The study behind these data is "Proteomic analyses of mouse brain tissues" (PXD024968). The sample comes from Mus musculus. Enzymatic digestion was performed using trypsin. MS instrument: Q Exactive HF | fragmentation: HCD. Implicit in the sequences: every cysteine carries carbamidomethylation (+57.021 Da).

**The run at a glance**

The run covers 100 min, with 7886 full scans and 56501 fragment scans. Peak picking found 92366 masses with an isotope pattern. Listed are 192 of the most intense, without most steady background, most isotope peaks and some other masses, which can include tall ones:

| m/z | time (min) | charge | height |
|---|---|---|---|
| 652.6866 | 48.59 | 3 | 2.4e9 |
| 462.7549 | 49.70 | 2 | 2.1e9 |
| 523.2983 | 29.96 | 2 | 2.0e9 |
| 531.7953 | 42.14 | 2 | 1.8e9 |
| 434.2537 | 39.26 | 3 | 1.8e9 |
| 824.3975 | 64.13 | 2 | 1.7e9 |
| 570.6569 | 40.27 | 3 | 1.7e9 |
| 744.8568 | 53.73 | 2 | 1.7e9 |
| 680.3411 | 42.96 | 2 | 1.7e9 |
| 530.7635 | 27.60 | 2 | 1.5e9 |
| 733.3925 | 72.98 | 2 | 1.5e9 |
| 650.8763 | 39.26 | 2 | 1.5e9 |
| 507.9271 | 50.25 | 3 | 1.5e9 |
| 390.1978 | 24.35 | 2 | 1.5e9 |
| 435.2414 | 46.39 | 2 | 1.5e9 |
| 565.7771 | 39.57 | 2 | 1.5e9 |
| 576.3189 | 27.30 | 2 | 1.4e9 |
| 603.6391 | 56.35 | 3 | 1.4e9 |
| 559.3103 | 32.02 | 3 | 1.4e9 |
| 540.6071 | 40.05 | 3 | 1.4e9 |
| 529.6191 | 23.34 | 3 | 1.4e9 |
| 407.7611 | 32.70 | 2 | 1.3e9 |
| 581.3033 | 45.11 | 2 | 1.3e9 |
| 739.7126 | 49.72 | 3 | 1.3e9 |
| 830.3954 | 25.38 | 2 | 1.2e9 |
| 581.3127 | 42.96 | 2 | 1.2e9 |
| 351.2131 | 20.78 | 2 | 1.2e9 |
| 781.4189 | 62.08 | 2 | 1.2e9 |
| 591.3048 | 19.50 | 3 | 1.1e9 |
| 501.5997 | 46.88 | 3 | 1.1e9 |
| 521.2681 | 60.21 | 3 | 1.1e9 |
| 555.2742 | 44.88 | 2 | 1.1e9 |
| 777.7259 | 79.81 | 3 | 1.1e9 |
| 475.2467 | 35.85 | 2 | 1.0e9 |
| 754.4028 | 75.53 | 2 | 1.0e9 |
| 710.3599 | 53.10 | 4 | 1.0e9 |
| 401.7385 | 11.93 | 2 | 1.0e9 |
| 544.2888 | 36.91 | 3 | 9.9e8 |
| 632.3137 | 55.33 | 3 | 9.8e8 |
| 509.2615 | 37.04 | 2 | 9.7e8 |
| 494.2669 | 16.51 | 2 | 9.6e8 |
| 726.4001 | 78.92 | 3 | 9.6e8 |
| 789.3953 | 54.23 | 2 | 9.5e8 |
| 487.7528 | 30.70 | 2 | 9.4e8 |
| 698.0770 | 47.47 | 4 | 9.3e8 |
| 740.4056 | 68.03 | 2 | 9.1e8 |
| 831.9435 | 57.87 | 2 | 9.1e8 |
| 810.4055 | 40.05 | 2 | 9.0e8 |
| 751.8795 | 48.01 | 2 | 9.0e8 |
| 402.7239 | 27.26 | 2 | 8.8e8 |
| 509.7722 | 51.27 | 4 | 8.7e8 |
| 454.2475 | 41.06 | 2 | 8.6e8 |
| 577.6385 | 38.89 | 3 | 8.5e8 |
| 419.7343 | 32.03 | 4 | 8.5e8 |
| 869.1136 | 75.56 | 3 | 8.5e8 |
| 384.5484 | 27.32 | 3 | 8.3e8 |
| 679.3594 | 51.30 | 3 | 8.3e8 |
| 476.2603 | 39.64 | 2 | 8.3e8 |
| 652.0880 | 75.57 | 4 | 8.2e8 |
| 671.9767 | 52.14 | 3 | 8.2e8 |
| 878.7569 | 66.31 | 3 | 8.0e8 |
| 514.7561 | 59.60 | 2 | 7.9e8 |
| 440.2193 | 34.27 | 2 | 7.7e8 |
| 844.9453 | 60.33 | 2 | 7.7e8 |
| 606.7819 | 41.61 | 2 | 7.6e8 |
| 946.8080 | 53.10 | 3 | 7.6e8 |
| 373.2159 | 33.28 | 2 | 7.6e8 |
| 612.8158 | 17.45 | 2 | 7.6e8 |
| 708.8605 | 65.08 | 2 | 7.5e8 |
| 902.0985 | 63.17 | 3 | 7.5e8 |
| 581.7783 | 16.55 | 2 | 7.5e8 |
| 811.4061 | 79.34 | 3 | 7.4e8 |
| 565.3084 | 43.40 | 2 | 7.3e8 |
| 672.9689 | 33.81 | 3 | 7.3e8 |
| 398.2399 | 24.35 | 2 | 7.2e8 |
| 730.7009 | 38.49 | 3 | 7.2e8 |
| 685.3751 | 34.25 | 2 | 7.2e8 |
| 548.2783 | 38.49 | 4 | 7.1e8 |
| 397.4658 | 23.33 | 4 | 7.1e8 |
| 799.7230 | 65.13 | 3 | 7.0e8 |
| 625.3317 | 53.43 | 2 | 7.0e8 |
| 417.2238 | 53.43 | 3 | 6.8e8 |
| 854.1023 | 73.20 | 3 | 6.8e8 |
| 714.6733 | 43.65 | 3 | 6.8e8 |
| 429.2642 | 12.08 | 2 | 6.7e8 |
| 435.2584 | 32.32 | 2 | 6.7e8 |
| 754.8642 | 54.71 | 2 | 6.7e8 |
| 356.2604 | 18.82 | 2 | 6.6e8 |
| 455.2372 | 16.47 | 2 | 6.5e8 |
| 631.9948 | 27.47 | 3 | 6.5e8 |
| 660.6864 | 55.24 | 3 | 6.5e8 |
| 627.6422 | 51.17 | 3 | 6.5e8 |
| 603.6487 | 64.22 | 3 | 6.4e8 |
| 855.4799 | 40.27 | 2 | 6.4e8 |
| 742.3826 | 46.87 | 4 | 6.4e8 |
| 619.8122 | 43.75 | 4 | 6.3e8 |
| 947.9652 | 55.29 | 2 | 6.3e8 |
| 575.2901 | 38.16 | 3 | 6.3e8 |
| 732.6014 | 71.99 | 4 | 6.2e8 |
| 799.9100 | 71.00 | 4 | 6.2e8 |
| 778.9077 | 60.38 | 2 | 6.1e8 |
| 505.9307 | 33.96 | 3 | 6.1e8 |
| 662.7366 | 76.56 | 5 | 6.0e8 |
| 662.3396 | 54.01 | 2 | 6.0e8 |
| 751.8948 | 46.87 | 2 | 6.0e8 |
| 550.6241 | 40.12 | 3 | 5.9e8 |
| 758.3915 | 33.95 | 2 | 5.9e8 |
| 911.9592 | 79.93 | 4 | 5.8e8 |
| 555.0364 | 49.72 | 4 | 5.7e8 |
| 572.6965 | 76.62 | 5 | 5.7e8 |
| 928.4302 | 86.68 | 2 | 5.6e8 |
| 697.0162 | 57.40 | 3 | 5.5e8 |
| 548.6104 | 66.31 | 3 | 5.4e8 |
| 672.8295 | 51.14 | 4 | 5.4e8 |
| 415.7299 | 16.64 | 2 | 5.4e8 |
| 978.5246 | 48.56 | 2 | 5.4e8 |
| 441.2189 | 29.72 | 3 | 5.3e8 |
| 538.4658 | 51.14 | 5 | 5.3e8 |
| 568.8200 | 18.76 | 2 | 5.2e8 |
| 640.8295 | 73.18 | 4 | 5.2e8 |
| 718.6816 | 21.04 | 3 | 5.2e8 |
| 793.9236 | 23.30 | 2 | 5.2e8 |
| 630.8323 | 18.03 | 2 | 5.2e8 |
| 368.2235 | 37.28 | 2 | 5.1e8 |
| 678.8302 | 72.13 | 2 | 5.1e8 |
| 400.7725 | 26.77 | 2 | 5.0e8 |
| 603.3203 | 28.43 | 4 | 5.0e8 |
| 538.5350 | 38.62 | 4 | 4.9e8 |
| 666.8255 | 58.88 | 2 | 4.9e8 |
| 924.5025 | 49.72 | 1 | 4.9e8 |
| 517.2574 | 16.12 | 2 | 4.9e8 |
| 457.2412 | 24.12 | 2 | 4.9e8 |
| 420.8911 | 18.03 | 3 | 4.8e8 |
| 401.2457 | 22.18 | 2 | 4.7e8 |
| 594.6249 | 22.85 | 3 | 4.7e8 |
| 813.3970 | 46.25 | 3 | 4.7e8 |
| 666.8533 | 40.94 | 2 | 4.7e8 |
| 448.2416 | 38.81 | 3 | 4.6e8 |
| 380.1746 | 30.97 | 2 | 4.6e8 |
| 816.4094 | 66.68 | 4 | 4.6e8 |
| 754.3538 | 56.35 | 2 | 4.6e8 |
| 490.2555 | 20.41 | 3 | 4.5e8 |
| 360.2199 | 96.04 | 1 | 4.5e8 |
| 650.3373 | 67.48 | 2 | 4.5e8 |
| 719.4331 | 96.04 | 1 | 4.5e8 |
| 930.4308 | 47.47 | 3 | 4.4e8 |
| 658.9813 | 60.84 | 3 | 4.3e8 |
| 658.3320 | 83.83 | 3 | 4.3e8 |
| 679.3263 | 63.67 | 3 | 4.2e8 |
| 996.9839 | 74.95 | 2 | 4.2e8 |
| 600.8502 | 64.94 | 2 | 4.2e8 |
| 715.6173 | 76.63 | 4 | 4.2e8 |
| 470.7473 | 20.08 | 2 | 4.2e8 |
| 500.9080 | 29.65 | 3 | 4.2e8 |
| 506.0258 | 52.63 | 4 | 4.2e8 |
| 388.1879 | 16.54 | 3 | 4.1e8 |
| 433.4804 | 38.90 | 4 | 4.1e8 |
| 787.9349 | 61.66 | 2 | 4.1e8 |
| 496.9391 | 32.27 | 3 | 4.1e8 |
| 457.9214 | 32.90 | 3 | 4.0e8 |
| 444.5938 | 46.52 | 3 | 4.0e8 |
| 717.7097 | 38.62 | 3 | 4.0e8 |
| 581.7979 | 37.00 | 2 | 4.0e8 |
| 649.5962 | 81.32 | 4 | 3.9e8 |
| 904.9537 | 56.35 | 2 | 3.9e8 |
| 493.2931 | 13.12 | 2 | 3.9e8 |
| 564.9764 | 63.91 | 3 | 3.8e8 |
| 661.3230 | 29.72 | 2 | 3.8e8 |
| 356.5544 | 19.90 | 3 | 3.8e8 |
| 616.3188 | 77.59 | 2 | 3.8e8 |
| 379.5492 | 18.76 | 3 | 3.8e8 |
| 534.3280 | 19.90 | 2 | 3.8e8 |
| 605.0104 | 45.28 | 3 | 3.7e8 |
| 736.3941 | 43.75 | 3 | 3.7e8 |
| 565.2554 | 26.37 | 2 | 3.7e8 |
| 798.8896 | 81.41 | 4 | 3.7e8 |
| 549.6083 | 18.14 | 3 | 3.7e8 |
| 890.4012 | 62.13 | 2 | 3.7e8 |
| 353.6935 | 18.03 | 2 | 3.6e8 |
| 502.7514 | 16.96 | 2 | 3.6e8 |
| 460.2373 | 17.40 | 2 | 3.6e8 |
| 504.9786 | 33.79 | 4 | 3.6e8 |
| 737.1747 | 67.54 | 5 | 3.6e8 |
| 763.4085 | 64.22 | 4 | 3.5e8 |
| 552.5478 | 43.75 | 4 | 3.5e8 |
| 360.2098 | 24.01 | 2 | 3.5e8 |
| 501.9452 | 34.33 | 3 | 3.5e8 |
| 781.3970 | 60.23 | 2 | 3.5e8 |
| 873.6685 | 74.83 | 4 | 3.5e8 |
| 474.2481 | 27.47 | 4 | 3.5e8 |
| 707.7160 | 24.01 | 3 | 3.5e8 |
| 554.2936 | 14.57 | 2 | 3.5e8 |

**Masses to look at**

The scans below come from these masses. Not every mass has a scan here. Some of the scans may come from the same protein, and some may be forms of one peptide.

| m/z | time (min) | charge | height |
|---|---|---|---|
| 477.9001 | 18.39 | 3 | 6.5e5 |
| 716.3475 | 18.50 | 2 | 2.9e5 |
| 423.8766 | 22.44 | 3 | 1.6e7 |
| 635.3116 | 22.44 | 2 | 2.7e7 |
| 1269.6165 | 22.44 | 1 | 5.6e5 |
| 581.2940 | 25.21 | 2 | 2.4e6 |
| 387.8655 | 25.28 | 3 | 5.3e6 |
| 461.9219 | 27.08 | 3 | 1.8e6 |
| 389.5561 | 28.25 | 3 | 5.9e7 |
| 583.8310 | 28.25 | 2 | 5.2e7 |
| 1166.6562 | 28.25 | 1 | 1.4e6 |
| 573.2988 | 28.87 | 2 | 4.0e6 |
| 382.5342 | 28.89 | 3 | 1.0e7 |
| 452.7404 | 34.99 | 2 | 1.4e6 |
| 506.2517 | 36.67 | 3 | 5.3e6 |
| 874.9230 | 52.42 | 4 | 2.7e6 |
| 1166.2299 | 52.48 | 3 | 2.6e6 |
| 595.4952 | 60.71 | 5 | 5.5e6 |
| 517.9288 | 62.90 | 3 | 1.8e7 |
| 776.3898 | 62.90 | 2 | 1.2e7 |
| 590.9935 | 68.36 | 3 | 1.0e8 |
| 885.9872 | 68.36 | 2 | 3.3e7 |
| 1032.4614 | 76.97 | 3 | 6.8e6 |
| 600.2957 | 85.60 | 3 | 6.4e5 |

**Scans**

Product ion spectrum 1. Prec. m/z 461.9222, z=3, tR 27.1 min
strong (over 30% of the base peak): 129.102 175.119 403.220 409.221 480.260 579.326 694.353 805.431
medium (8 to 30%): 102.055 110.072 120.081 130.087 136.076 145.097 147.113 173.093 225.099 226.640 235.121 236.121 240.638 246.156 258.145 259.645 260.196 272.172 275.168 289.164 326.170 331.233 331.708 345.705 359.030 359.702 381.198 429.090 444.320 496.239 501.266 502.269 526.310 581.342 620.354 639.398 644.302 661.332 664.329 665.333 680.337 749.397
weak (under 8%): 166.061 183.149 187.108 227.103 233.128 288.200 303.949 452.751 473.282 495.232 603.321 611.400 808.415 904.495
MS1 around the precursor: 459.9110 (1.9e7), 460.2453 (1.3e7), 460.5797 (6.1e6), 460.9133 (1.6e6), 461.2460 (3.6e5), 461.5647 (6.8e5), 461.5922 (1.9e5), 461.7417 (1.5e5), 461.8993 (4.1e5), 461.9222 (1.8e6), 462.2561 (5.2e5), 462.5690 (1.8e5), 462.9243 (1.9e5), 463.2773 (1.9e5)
Peptide call: SHRVPLDVAYAR - 99%
Protein: Plectin (Plec, Q9QXS1)
Ions assigned:
m/z 110.072: Imm-H
m/z 136.076: Imm-Y
m/z 175.119: y1
m/z 225.099: b2
m/z 240.638: b4^2
m/z 246.156: y2
m/z 289.164: b5^2
m/z 326.170: PLD internal
m/z 345.705: b6^2
m/z 381.198: b3
m/z 403.220: b7^2
m/z 409.221: y3
m/z 452.751: b8^2
m/z 579.326: y5
m/z 694.353: y6
m/z 805.431: b7
m/z 904.495: b8

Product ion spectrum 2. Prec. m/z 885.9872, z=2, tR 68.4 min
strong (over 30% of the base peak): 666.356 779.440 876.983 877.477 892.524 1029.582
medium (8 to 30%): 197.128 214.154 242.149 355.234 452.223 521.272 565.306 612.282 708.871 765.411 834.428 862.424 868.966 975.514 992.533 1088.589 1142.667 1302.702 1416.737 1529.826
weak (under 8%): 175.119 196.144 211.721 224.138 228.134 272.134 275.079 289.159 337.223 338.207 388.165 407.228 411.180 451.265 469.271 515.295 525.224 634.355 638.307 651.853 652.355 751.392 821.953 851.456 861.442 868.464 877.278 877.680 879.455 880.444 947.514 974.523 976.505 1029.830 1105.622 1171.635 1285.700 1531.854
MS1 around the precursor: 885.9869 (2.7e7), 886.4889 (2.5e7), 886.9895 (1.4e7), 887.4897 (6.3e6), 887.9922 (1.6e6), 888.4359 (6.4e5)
Peptide call: QLLNCLHIITLYNR - 99%
Protein: Glycogen phosphorylase, muscle form (Pygm, Q9WUB3) (or a close relative)
Ions assigned:
m/z 175.119: y1
m/z 214.154: a2
m/z 224.138: b2-H2O
m/z 228.134: LN internal
m/z 242.149: b2
m/z 272.134: y2-NH3
m/z 275.079: NC internal
m/z 289.159: y2
m/z 337.223: b3-H2O
m/z 338.207: b3-NH3
m/z 355.234: b3
m/z 388.165: LNC internal
m/z 411.180: CLH internal
m/z 451.265: b4-H2O
m/z 452.223: y3
m/z 469.271: b4
m/z 515.295: y8^2
m/z 525.224: NCLH internal
m/z 565.306: y4
m/z 612.282: b5-NH3
m/z 651.853: y10^2
m/z 652.355: y10^2+i
m/z 666.356: y5
m/z 708.871: y11^2
m/z 765.411: y12^2
m/z 779.440: y6
m/z 821.953: y13^2
m/z 851.456: a7
m/z 861.442: b7-H2O
m/z 862.424: b7-NH3
m/z 876.983: precursor-H2O^2
m/z 877.477: precursor-NH3^2
m/z 879.455: b7
m/z 892.524: y7
m/z 974.523: b8-H2O
m/z 975.514: b8-NH3
m/z 992.533: b8
m/z 1029.582: y8
m/z 1088.589: b9-NH3
m/z 1105.622: b9
m/z 1142.667: y9
m/z 1302.702: y10
m/z 1416.737: y11
m/z 1529.826: y12

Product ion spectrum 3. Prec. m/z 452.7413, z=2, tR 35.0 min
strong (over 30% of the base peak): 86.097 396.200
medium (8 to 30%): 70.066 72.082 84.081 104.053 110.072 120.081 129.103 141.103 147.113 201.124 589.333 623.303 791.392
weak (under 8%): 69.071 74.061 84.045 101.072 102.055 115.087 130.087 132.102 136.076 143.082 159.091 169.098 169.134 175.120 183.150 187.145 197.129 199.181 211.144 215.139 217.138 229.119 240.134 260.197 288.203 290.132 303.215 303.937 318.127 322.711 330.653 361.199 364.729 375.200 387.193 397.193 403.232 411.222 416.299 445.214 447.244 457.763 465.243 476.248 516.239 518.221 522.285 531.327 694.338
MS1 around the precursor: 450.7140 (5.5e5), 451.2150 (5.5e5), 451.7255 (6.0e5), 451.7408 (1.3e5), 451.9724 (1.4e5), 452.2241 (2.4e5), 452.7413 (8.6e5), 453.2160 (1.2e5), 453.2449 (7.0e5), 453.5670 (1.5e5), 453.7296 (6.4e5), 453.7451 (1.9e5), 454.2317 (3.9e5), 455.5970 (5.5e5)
Peptide call: LPAPDEKI plus a sodium ion in place of a proton (+21.982 Da), site not determined - 90%
Protein: Glycogen phosphorylase, muscle form (Pygm, Q9WUB3)
Ions assigned:
m/z 70.066: Imm-P
m/z 84.045: Imm-E-H2O
m/z 84.081: Imm-K-NH3
m/z 86.097: Imm-L/I
m/z 102.055: Imm-E
m/z 132.102: y1
m/z 141.103: PA-CO internal
m/z 169.098: PA internal
m/z 183.150: a2
m/z 211.144: b2
m/z 260.197: y2
m/z 387.193: b7^2
m/z 396.200: y7^2
m/z 516.239: b5
m/z 623.303: y5
m/z 694.338: y6
m/z 791.392: y7

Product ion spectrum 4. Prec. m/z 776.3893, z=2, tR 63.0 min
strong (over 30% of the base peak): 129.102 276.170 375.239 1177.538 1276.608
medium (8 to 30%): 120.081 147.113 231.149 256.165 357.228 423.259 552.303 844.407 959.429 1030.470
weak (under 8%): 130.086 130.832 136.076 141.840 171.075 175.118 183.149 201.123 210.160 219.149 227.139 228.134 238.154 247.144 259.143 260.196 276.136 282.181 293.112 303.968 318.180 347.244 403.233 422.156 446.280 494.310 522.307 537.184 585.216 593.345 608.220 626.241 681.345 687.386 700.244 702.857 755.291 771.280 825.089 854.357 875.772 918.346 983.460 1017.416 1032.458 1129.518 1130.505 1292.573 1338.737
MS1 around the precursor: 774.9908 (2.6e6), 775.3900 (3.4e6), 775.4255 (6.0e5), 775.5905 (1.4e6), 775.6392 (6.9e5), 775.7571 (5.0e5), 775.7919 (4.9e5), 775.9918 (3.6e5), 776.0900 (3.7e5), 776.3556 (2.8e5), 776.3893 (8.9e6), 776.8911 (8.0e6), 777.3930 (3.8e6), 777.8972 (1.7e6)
Peptide call: FKVFADYEEYIK - 99%
Protein: Glycogen phosphorylase, muscle form (Pygm, Q9WUB3)
Ions assigned:
m/z 120.081: Imm-F
m/z 129.102: y1-H2O
m/z 130.086: y1-NH3
m/z 136.076: Imm-Y
m/z 147.113: y1
m/z 219.149: VF-CO internal
m/z 247.144: VF internal
m/z 259.143: b2-NH3
m/z 260.196: y2
m/z 276.170: b2
m/z 293.112: YE internal
m/z 318.180: VFA internal
m/z 347.244: a3
m/z 357.228: b3-H2O
m/z 375.239: b3
m/z 422.156: YEE internal
m/z 423.259: y3
m/z 494.310: a4
m/z 522.307: b4
m/z 537.184: DYEE internal
m/z 552.303: y4
m/z 585.216: YEEY internal
m/z 593.345: b5
m/z 681.345: y5
m/z 702.857: y11^2
m/z 844.407: y6
m/z 959.429: y7
m/z 1030.470: y8
m/z 1129.518: b9
m/z 1177.538: y9
m/z 1276.608: y10
m/z 1292.573: b10

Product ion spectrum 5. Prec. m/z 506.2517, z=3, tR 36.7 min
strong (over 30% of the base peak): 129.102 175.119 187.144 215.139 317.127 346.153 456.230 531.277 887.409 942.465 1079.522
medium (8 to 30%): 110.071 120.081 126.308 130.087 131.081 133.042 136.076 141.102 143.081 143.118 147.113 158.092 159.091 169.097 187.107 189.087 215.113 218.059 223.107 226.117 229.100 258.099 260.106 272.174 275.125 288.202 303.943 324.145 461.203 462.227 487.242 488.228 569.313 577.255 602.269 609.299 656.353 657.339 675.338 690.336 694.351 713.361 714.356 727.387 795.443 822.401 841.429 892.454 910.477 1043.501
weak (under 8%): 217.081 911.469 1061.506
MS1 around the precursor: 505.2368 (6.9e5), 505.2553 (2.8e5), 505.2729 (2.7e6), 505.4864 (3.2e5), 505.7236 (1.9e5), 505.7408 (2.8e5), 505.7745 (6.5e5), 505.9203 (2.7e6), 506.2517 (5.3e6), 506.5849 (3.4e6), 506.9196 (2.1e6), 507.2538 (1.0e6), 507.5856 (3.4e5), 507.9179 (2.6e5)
Peptide call: TLVCGVCASLGSHR - 99%
Protein: Tripartite motif-containing protein 72 (Trim72, Q1XH17)
Ions assigned:
m/z 110.071: Imm-H
m/z 133.042: Imm-C(cam)
m/z 158.092: y1-NH3
m/z 175.119: y1
m/z 187.144: a2
m/z 215.139: b2
m/z 317.127: VCG internal
m/z 456.230: y4
m/z 569.313: y5
m/z 602.269: y11^2
m/z 656.353: y6
m/z 727.387: y7
m/z 887.409: y8
m/z 1043.501: y10
m/z 1061.506: b10

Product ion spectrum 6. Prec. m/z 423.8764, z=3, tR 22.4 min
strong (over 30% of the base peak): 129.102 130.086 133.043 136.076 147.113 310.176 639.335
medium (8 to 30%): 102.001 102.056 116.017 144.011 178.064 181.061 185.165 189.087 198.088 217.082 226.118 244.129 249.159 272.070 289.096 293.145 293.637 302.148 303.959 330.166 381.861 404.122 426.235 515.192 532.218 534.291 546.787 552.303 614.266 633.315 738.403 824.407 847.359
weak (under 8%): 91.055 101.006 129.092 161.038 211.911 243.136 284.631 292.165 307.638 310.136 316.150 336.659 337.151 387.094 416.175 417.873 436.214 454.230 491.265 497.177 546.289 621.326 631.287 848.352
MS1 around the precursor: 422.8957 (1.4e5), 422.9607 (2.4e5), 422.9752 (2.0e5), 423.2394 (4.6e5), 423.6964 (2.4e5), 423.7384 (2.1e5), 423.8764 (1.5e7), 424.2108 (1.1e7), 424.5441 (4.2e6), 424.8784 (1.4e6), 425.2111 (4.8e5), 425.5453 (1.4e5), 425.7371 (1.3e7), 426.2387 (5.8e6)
Peptide call: CQDKVSELYK - 99%
Protein: Glycogen phosphorylase, muscle form (Pygm, Q9WUB3)
Ions assigned:
m/z 102.056: Imm-E
m/z 129.102: y1-H2O
m/z 130.086: y1-NH3
m/z 133.043: a1
m/z 136.076: Imm-Y
m/z 147.113: y1
m/z 189.087: SE-CO internal
m/z 217.082: SE internal
m/z 243.136: EL internal
m/z 244.129: DK internal
m/z 272.070: b2-NH3
m/z 289.096: b2
m/z 292.165: y2-H2O
m/z 310.176: y2
m/z 316.150: b5^2
m/z 330.166: SEL internal
m/z 387.094: b3-NH3
m/z 404.122: b3
m/z 417.873: precursor-H2O^3
m/z 491.265: y8^2
m/z 515.192: b4-NH3
m/z 532.218: b4
m/z 534.291: y4-H2O
m/z 546.289: y9-H2O^2
m/z 546.787: y9-NH3^2
m/z 552.303: y4
m/z 614.266: b5-NH3
m/z 621.326: y5-H2O
m/z 631.287: b5
m/z 639.335: y5
m/z 738.403: y6
m/z 847.359: b7

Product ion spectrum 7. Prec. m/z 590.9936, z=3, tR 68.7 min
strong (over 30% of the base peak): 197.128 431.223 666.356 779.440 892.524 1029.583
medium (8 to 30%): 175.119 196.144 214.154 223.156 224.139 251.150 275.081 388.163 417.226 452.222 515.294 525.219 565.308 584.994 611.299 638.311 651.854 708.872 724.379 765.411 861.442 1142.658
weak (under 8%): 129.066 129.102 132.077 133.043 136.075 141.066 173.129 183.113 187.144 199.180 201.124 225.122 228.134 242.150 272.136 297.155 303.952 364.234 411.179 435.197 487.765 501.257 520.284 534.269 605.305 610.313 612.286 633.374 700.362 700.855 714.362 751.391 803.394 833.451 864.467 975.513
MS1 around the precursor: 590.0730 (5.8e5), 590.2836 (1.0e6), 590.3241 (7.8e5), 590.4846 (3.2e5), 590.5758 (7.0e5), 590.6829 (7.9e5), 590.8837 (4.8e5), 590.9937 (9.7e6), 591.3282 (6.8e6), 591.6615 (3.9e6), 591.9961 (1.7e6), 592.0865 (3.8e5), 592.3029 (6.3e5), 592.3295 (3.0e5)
The same neutral mass as scan 2, at another charge and at about the same time. Recurring here: scan 2's y6, y7, y8, y8^2, y9, y10^2, y11^2 and y12^2.
Peptide call: QLLNCLHIITLYNR - 99%
Protein: Glycogen phosphorylase, muscle form (Pygm, Q9WUB3) (or a close relative)
Ions assigned:
m/z 133.043: Imm-C(cam)
m/z 136.075: Imm-Y
m/z 175.119: y1
m/z 214.154: a2
m/z 223.156: LH-CO internal
m/z 224.139: b2-H2O
m/z 225.122: b2-NH3
m/z 228.134: LN internal
m/z 242.150: b2
m/z 251.150: LH internal
m/z 272.136: y2-NH3
m/z 275.081: NC internal
m/z 364.234: LHI internal
m/z 388.163: LNC internal
m/z 411.179: CLH internal
m/z 431.223: b7-H2O^2
m/z 435.197: y3-NH3
m/z 452.222: y3
m/z 487.765: b8-H2O^2
m/z 515.294: y8^2
m/z 525.219: NCLH internal
m/z 565.308: y4
m/z 584.994: precursor-H2O^3
m/z 611.299: b5-H2O
m/z 612.286: b5-NH3
m/z 651.854: y10^2
m/z 666.356: y5
m/z 700.362: y11-NH3^2
m/z 708.872: y11^2
m/z 724.379: b6-H2O
m/z 765.411: y12^2
m/z 779.440: y6
m/z 861.442: b7-H2O
m/z 892.524: y7
m/z 975.513: b8-NH3
m/z 1029.583: y8
m/z 1142.658: y9

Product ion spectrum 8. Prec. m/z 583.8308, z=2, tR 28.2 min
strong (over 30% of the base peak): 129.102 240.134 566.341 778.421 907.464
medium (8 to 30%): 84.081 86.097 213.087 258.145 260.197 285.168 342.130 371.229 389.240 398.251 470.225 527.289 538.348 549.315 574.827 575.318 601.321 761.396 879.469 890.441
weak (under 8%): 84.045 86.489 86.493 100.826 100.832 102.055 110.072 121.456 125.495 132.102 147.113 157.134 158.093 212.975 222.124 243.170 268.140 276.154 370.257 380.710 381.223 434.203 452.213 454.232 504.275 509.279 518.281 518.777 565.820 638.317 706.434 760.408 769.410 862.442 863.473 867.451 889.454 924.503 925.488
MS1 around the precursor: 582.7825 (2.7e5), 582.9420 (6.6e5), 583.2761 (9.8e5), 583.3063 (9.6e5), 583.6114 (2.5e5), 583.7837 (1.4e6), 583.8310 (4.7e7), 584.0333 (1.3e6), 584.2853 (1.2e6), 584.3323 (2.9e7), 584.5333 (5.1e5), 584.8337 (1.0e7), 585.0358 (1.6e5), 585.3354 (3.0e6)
Against scan 3, this peptide measures about 262.18 Da heavier. The peaks in common include scan 3's y1 and y2. Shifted by that mass, divided by the ion's charge: scan 3's b5 to 778.421 (b7 here), b7^2 to 518.281 (b9^2 here).
Peptide call: QRLPAPDEKI - 99%
Protein: Glycogen phosphorylase, muscle form (Pygm, Q9WUB3)
Ions assigned:
m/z 84.045: Imm-E-H2O
m/z 84.081: Imm-K-NH3
m/z 86.097: Imm-L/I
m/z 102.055: Imm-E
m/z 132.102: y1
m/z 213.087: PD internal
m/z 240.134: EK-H2O internal
m/z 243.170: y2-NH3
m/z 258.145: EK internal
m/z 260.197: y2
m/z 268.140: b2-NH3
m/z 285.168: b2
m/z 342.130: PDE internal
m/z 370.257: a3
m/z 371.229: y3-H2O
m/z 380.710: b7-H2O^2
m/z 381.223: b3-NH3
m/z 389.240: y3
m/z 398.251: b3
m/z 454.232: b8^2
m/z 470.225: PDEK internal
m/z 509.279: b9-H2O^2
m/z 518.281: b9^2
m/z 538.348: a5
m/z 549.315: b5-NH3
m/z 566.341: b5
m/z 574.827: precursor-H2O^2
m/z 575.318: precursor-NH3^2
m/z 601.321: y5
m/z 638.317: PAPDEK internal
m/z 760.408: b7-H2O
m/z 761.396: b7-NH3
m/z 769.410: y7
m/z 778.421: b7
m/z 879.469: a8
m/z 889.454: b8-H2O
m/z 890.441: b8-NH3
m/z 907.464: b8

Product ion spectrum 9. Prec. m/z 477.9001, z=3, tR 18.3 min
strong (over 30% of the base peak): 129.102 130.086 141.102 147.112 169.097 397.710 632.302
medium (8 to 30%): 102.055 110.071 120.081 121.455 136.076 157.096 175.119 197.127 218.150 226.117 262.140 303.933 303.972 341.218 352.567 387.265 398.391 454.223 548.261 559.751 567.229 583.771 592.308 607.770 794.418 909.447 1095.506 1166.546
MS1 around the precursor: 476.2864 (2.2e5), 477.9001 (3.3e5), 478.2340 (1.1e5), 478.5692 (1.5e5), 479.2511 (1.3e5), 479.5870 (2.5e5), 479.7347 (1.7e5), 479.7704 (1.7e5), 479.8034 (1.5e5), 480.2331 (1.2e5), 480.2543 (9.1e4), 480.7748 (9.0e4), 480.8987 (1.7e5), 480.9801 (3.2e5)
Peptide call: APPAGEDTRQFDK - 99%
Protein: Tripartite motif-containing protein 72 (Trim72, Q1XH17)
Ions assigned:
m/z 102.055: Imm-E
m/z 120.081: Imm-F
m/z 129.102: y1-H2O
m/z 130.086: y1-NH3
m/z 141.102: a2
m/z 147.112: y1
m/z 169.097: b2
m/z 226.117: PAG internal
m/z 262.140: y2
m/z 397.710: y6^2
m/z 454.223: y12^3
m/z 548.261: y9^2
m/z 583.771: y10^2
m/z 632.302: y11^2
m/z 794.418: y6
m/z 909.447: y7
m/z 1095.506: y9
m/z 1166.546: y10

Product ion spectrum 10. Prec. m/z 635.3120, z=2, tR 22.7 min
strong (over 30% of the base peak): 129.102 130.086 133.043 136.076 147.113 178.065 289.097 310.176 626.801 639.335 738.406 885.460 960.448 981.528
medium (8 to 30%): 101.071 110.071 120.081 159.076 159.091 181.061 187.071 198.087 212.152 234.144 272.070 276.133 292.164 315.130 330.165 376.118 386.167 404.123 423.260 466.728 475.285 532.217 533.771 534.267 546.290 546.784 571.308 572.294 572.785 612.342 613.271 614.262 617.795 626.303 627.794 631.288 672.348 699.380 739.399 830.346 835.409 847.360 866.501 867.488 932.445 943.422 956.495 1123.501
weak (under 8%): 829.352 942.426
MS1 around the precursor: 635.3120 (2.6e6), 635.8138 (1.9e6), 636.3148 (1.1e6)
Same neutral mass as scan 6, at another charge and at about the same time. Recurring here: scan 6's b3, b4, b5, b7, y1, y2, y5 and y6.
Peptide call: CQDKVSELYK - 99%
Protein: Glycogen phosphorylase, muscle form (Pygm, Q9WUB3)
Ions assigned:
m/z 101.071: Imm-Q
m/z 129.102: y1-H2O
m/z 130.086: y1-NH3
m/z 133.043: a1
m/z 136.076: Imm-Y
m/z 147.113: y1
m/z 272.070: b2-NH3
m/z 289.097: b2
m/z 292.164: y2-H2O
m/z 310.176: y2
m/z 330.165: SEL internal
m/z 404.123: b3
m/z 423.260: y3
m/z 532.217: b4
m/z 546.290: y9-H2O^2
m/z 546.784: y9-NH3^2
m/z 613.271: b5-H2O
m/z 614.262: b5-NH3
m/z 626.303: precursor-H2O^2
m/z 626.801: precursor-NH3^2
m/z 631.288: b5
m/z 639.335: y5
m/z 738.406: y6
m/z 829.352: b7-H2O
m/z 847.360: b7
m/z 866.501: y7
m/z 932.445: a8
m/z 942.426: b8-H2O
m/z 943.422: b8-NH3
m/z 960.448: b8
m/z 981.528: y8
m/z 1123.501: b9

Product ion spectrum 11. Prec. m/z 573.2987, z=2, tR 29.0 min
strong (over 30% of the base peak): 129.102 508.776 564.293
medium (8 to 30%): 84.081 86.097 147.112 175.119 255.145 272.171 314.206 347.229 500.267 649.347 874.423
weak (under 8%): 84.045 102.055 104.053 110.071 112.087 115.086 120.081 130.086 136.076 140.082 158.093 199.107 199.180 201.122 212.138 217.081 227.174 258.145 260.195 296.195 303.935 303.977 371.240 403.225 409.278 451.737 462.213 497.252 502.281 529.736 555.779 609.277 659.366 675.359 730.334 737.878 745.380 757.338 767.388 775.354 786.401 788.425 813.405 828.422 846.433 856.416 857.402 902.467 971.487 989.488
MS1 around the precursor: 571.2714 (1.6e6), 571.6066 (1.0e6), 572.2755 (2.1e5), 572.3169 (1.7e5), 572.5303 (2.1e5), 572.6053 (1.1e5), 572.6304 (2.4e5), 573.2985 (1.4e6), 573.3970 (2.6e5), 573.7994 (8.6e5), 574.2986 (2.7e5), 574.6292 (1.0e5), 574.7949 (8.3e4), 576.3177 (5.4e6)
Peptide call: EPNRFMVPR - 99%
Protein: Glycogen phosphorylase, muscle form (Pygm, Q9WUB3)
Ions assigned:
m/z 84.045: Imm-E-H2O
m/z 102.055: a1
m/z 104.053: Imm-M
m/z 112.087: Imm-R-NH3
m/z 120.081: Imm-F
m/z 158.093: y1-NH3
m/z 175.119: y1
m/z 199.107: a2
m/z 255.145: y2-NH3
m/z 272.171: y2
m/z 371.240: y3
m/z 403.225: y6^2
m/z 451.737: y7-NH3^2
m/z 500.267: y8-NH3^2
m/z 502.281: y4
m/z 508.776: y8^2
m/z 564.293: precursor-H2O^2
m/z 649.347: y5
m/z 745.380: PNRFMV internal
m/z 757.338: b6-H2O
m/z 775.354: b6
m/z 788.425: y6-NH3
m/z 846.433: a7
m/z 856.416: b7-H2O
m/z 857.402: b7-NH3
m/z 874.423: b7
m/z 902.467: y7-NH3

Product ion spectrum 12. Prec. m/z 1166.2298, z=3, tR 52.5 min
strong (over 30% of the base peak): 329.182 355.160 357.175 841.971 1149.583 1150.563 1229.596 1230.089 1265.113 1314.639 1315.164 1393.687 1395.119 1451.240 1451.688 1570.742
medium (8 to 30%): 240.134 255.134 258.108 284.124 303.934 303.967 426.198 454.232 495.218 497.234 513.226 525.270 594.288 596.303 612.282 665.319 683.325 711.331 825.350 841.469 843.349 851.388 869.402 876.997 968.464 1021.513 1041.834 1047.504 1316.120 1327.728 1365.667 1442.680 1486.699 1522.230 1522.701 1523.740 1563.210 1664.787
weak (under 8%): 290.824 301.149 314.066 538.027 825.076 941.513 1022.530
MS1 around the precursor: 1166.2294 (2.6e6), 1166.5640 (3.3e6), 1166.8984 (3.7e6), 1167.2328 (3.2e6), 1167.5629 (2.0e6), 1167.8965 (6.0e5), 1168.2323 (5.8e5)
Peptide call: VAGEPAADGTVACPCCQAPTRPQALSTNLQLSR - 90%
Protein: Tripartite motif-containing protein 72 (Trim72, Q1XH17)
Ions assigned:
m/z 240.134: PAA internal
m/z 258.108: AGE internal
m/z 284.124: GEP internal
m/z 329.182: a4
m/z 355.160: AGEP internal
m/z 357.175: b4
m/z 454.232: b5
m/z 525.270: b6
m/z 596.303: b7
m/z 711.331: b8
m/z 841.469: y15^2
m/z 841.971: y15^2+i
m/z 851.388: b10-H2O
m/z 869.402: b10
m/z 876.997: y16^2
m/z 968.464: b11
m/z 1021.513: b12-H2O
m/z 1149.583: y20^2
m/z 1229.596: y21^2
m/z 1230.089: y21^2+i
m/z 1265.113: y22^2
m/z 1314.639: y23^2
m/z 1327.728: y12
m/z 1393.687: y25^2
m/z 1442.680: y26-NH3^2
m/z 1486.699: y27^2
m/z 1522.230: y28^2
m/z 1570.742: y29^2

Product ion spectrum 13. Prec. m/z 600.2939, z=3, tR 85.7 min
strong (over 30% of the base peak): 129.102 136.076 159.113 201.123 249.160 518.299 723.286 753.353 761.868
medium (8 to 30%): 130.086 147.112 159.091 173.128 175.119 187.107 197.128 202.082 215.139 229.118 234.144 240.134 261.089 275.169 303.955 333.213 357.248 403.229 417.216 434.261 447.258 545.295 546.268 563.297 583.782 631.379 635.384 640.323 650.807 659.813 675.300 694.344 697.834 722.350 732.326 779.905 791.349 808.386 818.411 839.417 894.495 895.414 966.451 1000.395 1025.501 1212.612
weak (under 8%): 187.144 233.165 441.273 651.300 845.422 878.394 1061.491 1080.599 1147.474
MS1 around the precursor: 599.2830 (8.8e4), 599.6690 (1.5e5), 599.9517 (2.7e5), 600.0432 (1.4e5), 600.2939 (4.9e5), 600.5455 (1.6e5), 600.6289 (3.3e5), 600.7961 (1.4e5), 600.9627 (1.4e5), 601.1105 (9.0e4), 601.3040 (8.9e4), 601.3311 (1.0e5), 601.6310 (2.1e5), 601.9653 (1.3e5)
Peptide call: not identified

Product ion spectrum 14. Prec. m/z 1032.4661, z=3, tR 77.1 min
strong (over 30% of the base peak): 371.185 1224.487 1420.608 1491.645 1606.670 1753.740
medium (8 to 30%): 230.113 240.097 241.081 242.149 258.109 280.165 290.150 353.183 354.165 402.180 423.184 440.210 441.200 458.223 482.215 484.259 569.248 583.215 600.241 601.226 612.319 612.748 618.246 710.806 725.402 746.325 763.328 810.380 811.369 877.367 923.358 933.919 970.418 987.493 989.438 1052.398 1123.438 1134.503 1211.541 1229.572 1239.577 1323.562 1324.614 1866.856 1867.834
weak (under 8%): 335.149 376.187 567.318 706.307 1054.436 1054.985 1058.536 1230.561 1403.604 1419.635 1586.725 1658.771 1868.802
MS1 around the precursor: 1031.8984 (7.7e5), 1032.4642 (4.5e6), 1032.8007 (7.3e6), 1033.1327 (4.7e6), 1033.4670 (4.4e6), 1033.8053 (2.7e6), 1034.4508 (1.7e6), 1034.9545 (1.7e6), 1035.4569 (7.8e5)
Peptide call: QELSCPLCLQLFDAPVTAECGHSFCR - 99%
Protein: Tripartite motif-containing protein 72 (Trim72, Q1XH17)
Ions assigned:
m/z 230.113: a2
m/z 240.097: b2-H2O
m/z 241.081: b2-NH3
m/z 242.149: LQ internal
m/z 258.109: b2
m/z 335.149: y2
m/z 353.183: b3-H2O
m/z 354.165: b3-NH3
m/z 376.187: LFD internal
m/z 402.180: CLQ internal
m/z 440.210: b4-H2O
m/z 441.200: b4-NH3
m/z 458.223: b4
m/z 482.215: y3
m/z 484.259: PLCL internal
m/z 569.248: y4
m/z 600.241: b5-H2O
m/z 601.226: b5-NH3
m/z 612.319: PLCLQ internal
m/z 612.748: y10^2
m/z 706.307: y5
m/z 710.806: y12^2
m/z 725.402: PLCLQL internal
m/z 746.325: y13^2
m/z 763.328: y6
m/z 810.380: b7-H2O
m/z 811.369: b7-NH3
m/z 877.367: y15^2
m/z 923.358: y7
m/z 933.919: y16^2
m/z 970.418: b8-H2O
m/z 989.438: y17-NH3^2
m/z 1052.398: y8
m/z 1123.438: y9
m/z 1134.503: y19^2
m/z 1211.541: b10-H2O
m/z 1224.487: y10
m/z 1229.572: b10
m/z 1230.561: y21-H2O^2
m/z 1239.577: y21^2
m/z 1323.562: y11
m/z 1419.635: y24^2
m/z 1420.608: y12
m/z 1491.645: y13
m/z 1586.725: b13-H2O
m/z 1606.670: y14
m/z 1753.740: y15

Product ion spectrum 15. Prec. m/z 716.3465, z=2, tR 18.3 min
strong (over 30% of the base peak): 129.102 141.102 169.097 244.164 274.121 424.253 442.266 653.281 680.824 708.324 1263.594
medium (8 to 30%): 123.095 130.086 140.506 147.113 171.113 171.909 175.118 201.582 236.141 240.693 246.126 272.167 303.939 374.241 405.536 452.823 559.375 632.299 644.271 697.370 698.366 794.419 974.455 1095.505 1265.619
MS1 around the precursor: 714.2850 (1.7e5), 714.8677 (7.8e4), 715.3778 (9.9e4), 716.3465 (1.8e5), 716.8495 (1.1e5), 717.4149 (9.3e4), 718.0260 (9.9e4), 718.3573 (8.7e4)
The same neutral mass as scan 9, in a different charge state and at about the same time. Shared peaks include that scan's b2, y1, y6, y9 and y11^2.
Peptide call: APPAGEDTRQFDK - 90%
Protein: Tripartite motif-containing protein 72 (Trim72, Q1XH17)
Ions assigned:
m/z 129.102: y1-H2O
m/z 130.086: y1-NH3
m/z 141.102: a2
m/z 147.113: y1
m/z 169.097: b2
m/z 632.299: y11^2
m/z 680.824: y12^2
m/z 794.419: y6
m/z 1095.505: y9
m/z 1263.594: y11

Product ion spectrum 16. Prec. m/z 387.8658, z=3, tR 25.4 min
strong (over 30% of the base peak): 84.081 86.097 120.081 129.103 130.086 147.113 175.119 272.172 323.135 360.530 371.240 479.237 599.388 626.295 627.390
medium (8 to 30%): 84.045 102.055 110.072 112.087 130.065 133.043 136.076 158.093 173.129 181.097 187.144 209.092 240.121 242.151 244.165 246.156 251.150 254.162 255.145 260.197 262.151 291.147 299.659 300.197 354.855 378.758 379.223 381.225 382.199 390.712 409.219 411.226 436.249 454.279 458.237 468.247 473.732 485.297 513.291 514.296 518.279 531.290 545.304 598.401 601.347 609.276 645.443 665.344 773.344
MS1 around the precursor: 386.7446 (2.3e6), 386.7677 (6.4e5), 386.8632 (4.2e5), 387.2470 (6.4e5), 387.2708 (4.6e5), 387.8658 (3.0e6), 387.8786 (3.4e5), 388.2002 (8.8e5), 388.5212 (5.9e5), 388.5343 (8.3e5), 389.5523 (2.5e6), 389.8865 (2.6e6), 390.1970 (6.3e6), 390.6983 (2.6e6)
Against scan 11, this peptide measures about 15.99 Da heavier. Shared peaks include scan 11's y1, y2 and y3. Shifted by that mass, divided by the ion's charge: that scan's y4 to 518.279, y5 to 665.344, y6^2 to 411.226.
Peptide call: EPNRFM(+15.99)VPR - 99%
Protein: Glycogen phosphorylase, muscle form (Pygm, Q9WUB3)
Ions assigned:
m/z 84.045: Imm-E-H2O
m/z 102.055: a1
m/z 112.087: Imm-R-NH3
m/z 120.081: Imm-F
m/z 158.093: y1-NH3
m/z 175.119: y1
m/z 209.092: b2-H2O
m/z 240.121: b4-H2O^2
m/z 254.162: y2-H2O
m/z 255.145: y2-NH3
m/z 272.172: y2
m/z 323.135: b3-H2O
m/z 371.240: y3
m/z 411.226: y6^2
m/z 436.249: y7-CH4SO^2
m/z 454.279: y4-CH4SO
m/z 468.247: y7^2
m/z 479.237: b4-H2O
m/z 518.279: y4
m/z 601.347: y5-CH4SO
m/z 665.344: y5
m/z 773.344: b6-H2O

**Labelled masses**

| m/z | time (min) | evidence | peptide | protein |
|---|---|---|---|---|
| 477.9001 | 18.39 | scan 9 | APPAGEDTRQFDK | Trim72 |
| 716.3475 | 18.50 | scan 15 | APPAGEDTRQFDK | Trim72 |
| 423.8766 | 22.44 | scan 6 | CQDKVSELYK | Pygm |
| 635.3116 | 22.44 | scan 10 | CQDKVSELYK | Pygm |
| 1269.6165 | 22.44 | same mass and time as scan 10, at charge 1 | CQDKVSELYK | Pygm |
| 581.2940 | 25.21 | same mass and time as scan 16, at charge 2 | EPNRFM(+15.99)VPR | Pygm |
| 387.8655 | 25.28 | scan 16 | EPNRFM(+15.99)VPR | Pygm |
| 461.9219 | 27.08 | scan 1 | SHRVPLDVAYAR | Plec |
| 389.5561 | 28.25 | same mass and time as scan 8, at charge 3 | QRLPAPDEKI | Pygm |
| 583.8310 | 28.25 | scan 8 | QRLPAPDEKI | Pygm |
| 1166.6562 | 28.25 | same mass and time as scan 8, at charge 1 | QRLPAPDEKI | Pygm |
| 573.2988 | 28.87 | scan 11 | EPNRFMVPR | Pygm |
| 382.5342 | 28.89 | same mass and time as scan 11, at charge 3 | EPNRFMVPR | Pygm |
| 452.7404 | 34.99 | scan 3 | LPAPDEKI plus a sodium ion in place of a proton (+21.982 Da), site not determined | Pygm |
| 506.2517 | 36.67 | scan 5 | TLVCGVCASLGSHR | Trim72 |
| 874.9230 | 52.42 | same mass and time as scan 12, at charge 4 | VAGEPAADGTVACPCCQAPTRPQALSTNLQLSR | Trim72 |
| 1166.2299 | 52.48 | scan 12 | VAGEPAADGTVACPCCQAPTRPQALSTNLQLSR | Trim72 |
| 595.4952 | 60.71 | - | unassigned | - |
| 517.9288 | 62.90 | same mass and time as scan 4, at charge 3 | FKVFADYEEYIK | Pygm |
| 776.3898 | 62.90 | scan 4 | FKVFADYEEYIK | Pygm |
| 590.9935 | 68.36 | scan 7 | QLLNCLHIITLYNR | Pygm (or a close relative) |
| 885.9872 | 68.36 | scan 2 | QLLNCLHIITLYNR | Pygm (or a close relative) |
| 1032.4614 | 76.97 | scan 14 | QELSCPLCLQLFDAPVTAECGHSFCR | Trim72 |
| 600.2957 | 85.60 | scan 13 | unassigned | - |

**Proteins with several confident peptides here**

- Scans 2, 3, 4, 6, 7, 8, 10, 11 and 16: 6 peptides of Glycogen phosphorylase, muscle form (Pygm, Q9WUB3). These scans cover residues 577-590, 594-602, 772-793 and 833-842 of its 842 residues. 1 of the peptides could also come from a close relative.
- Scans 5, 9, 12, 14 and 15: 4 peptides of Tripartite motif-containing protein 72 (Trim72, Q1XH17). These scans cover residues 10-35, 41-73, 102-115 and 318-330 of its 477 residues.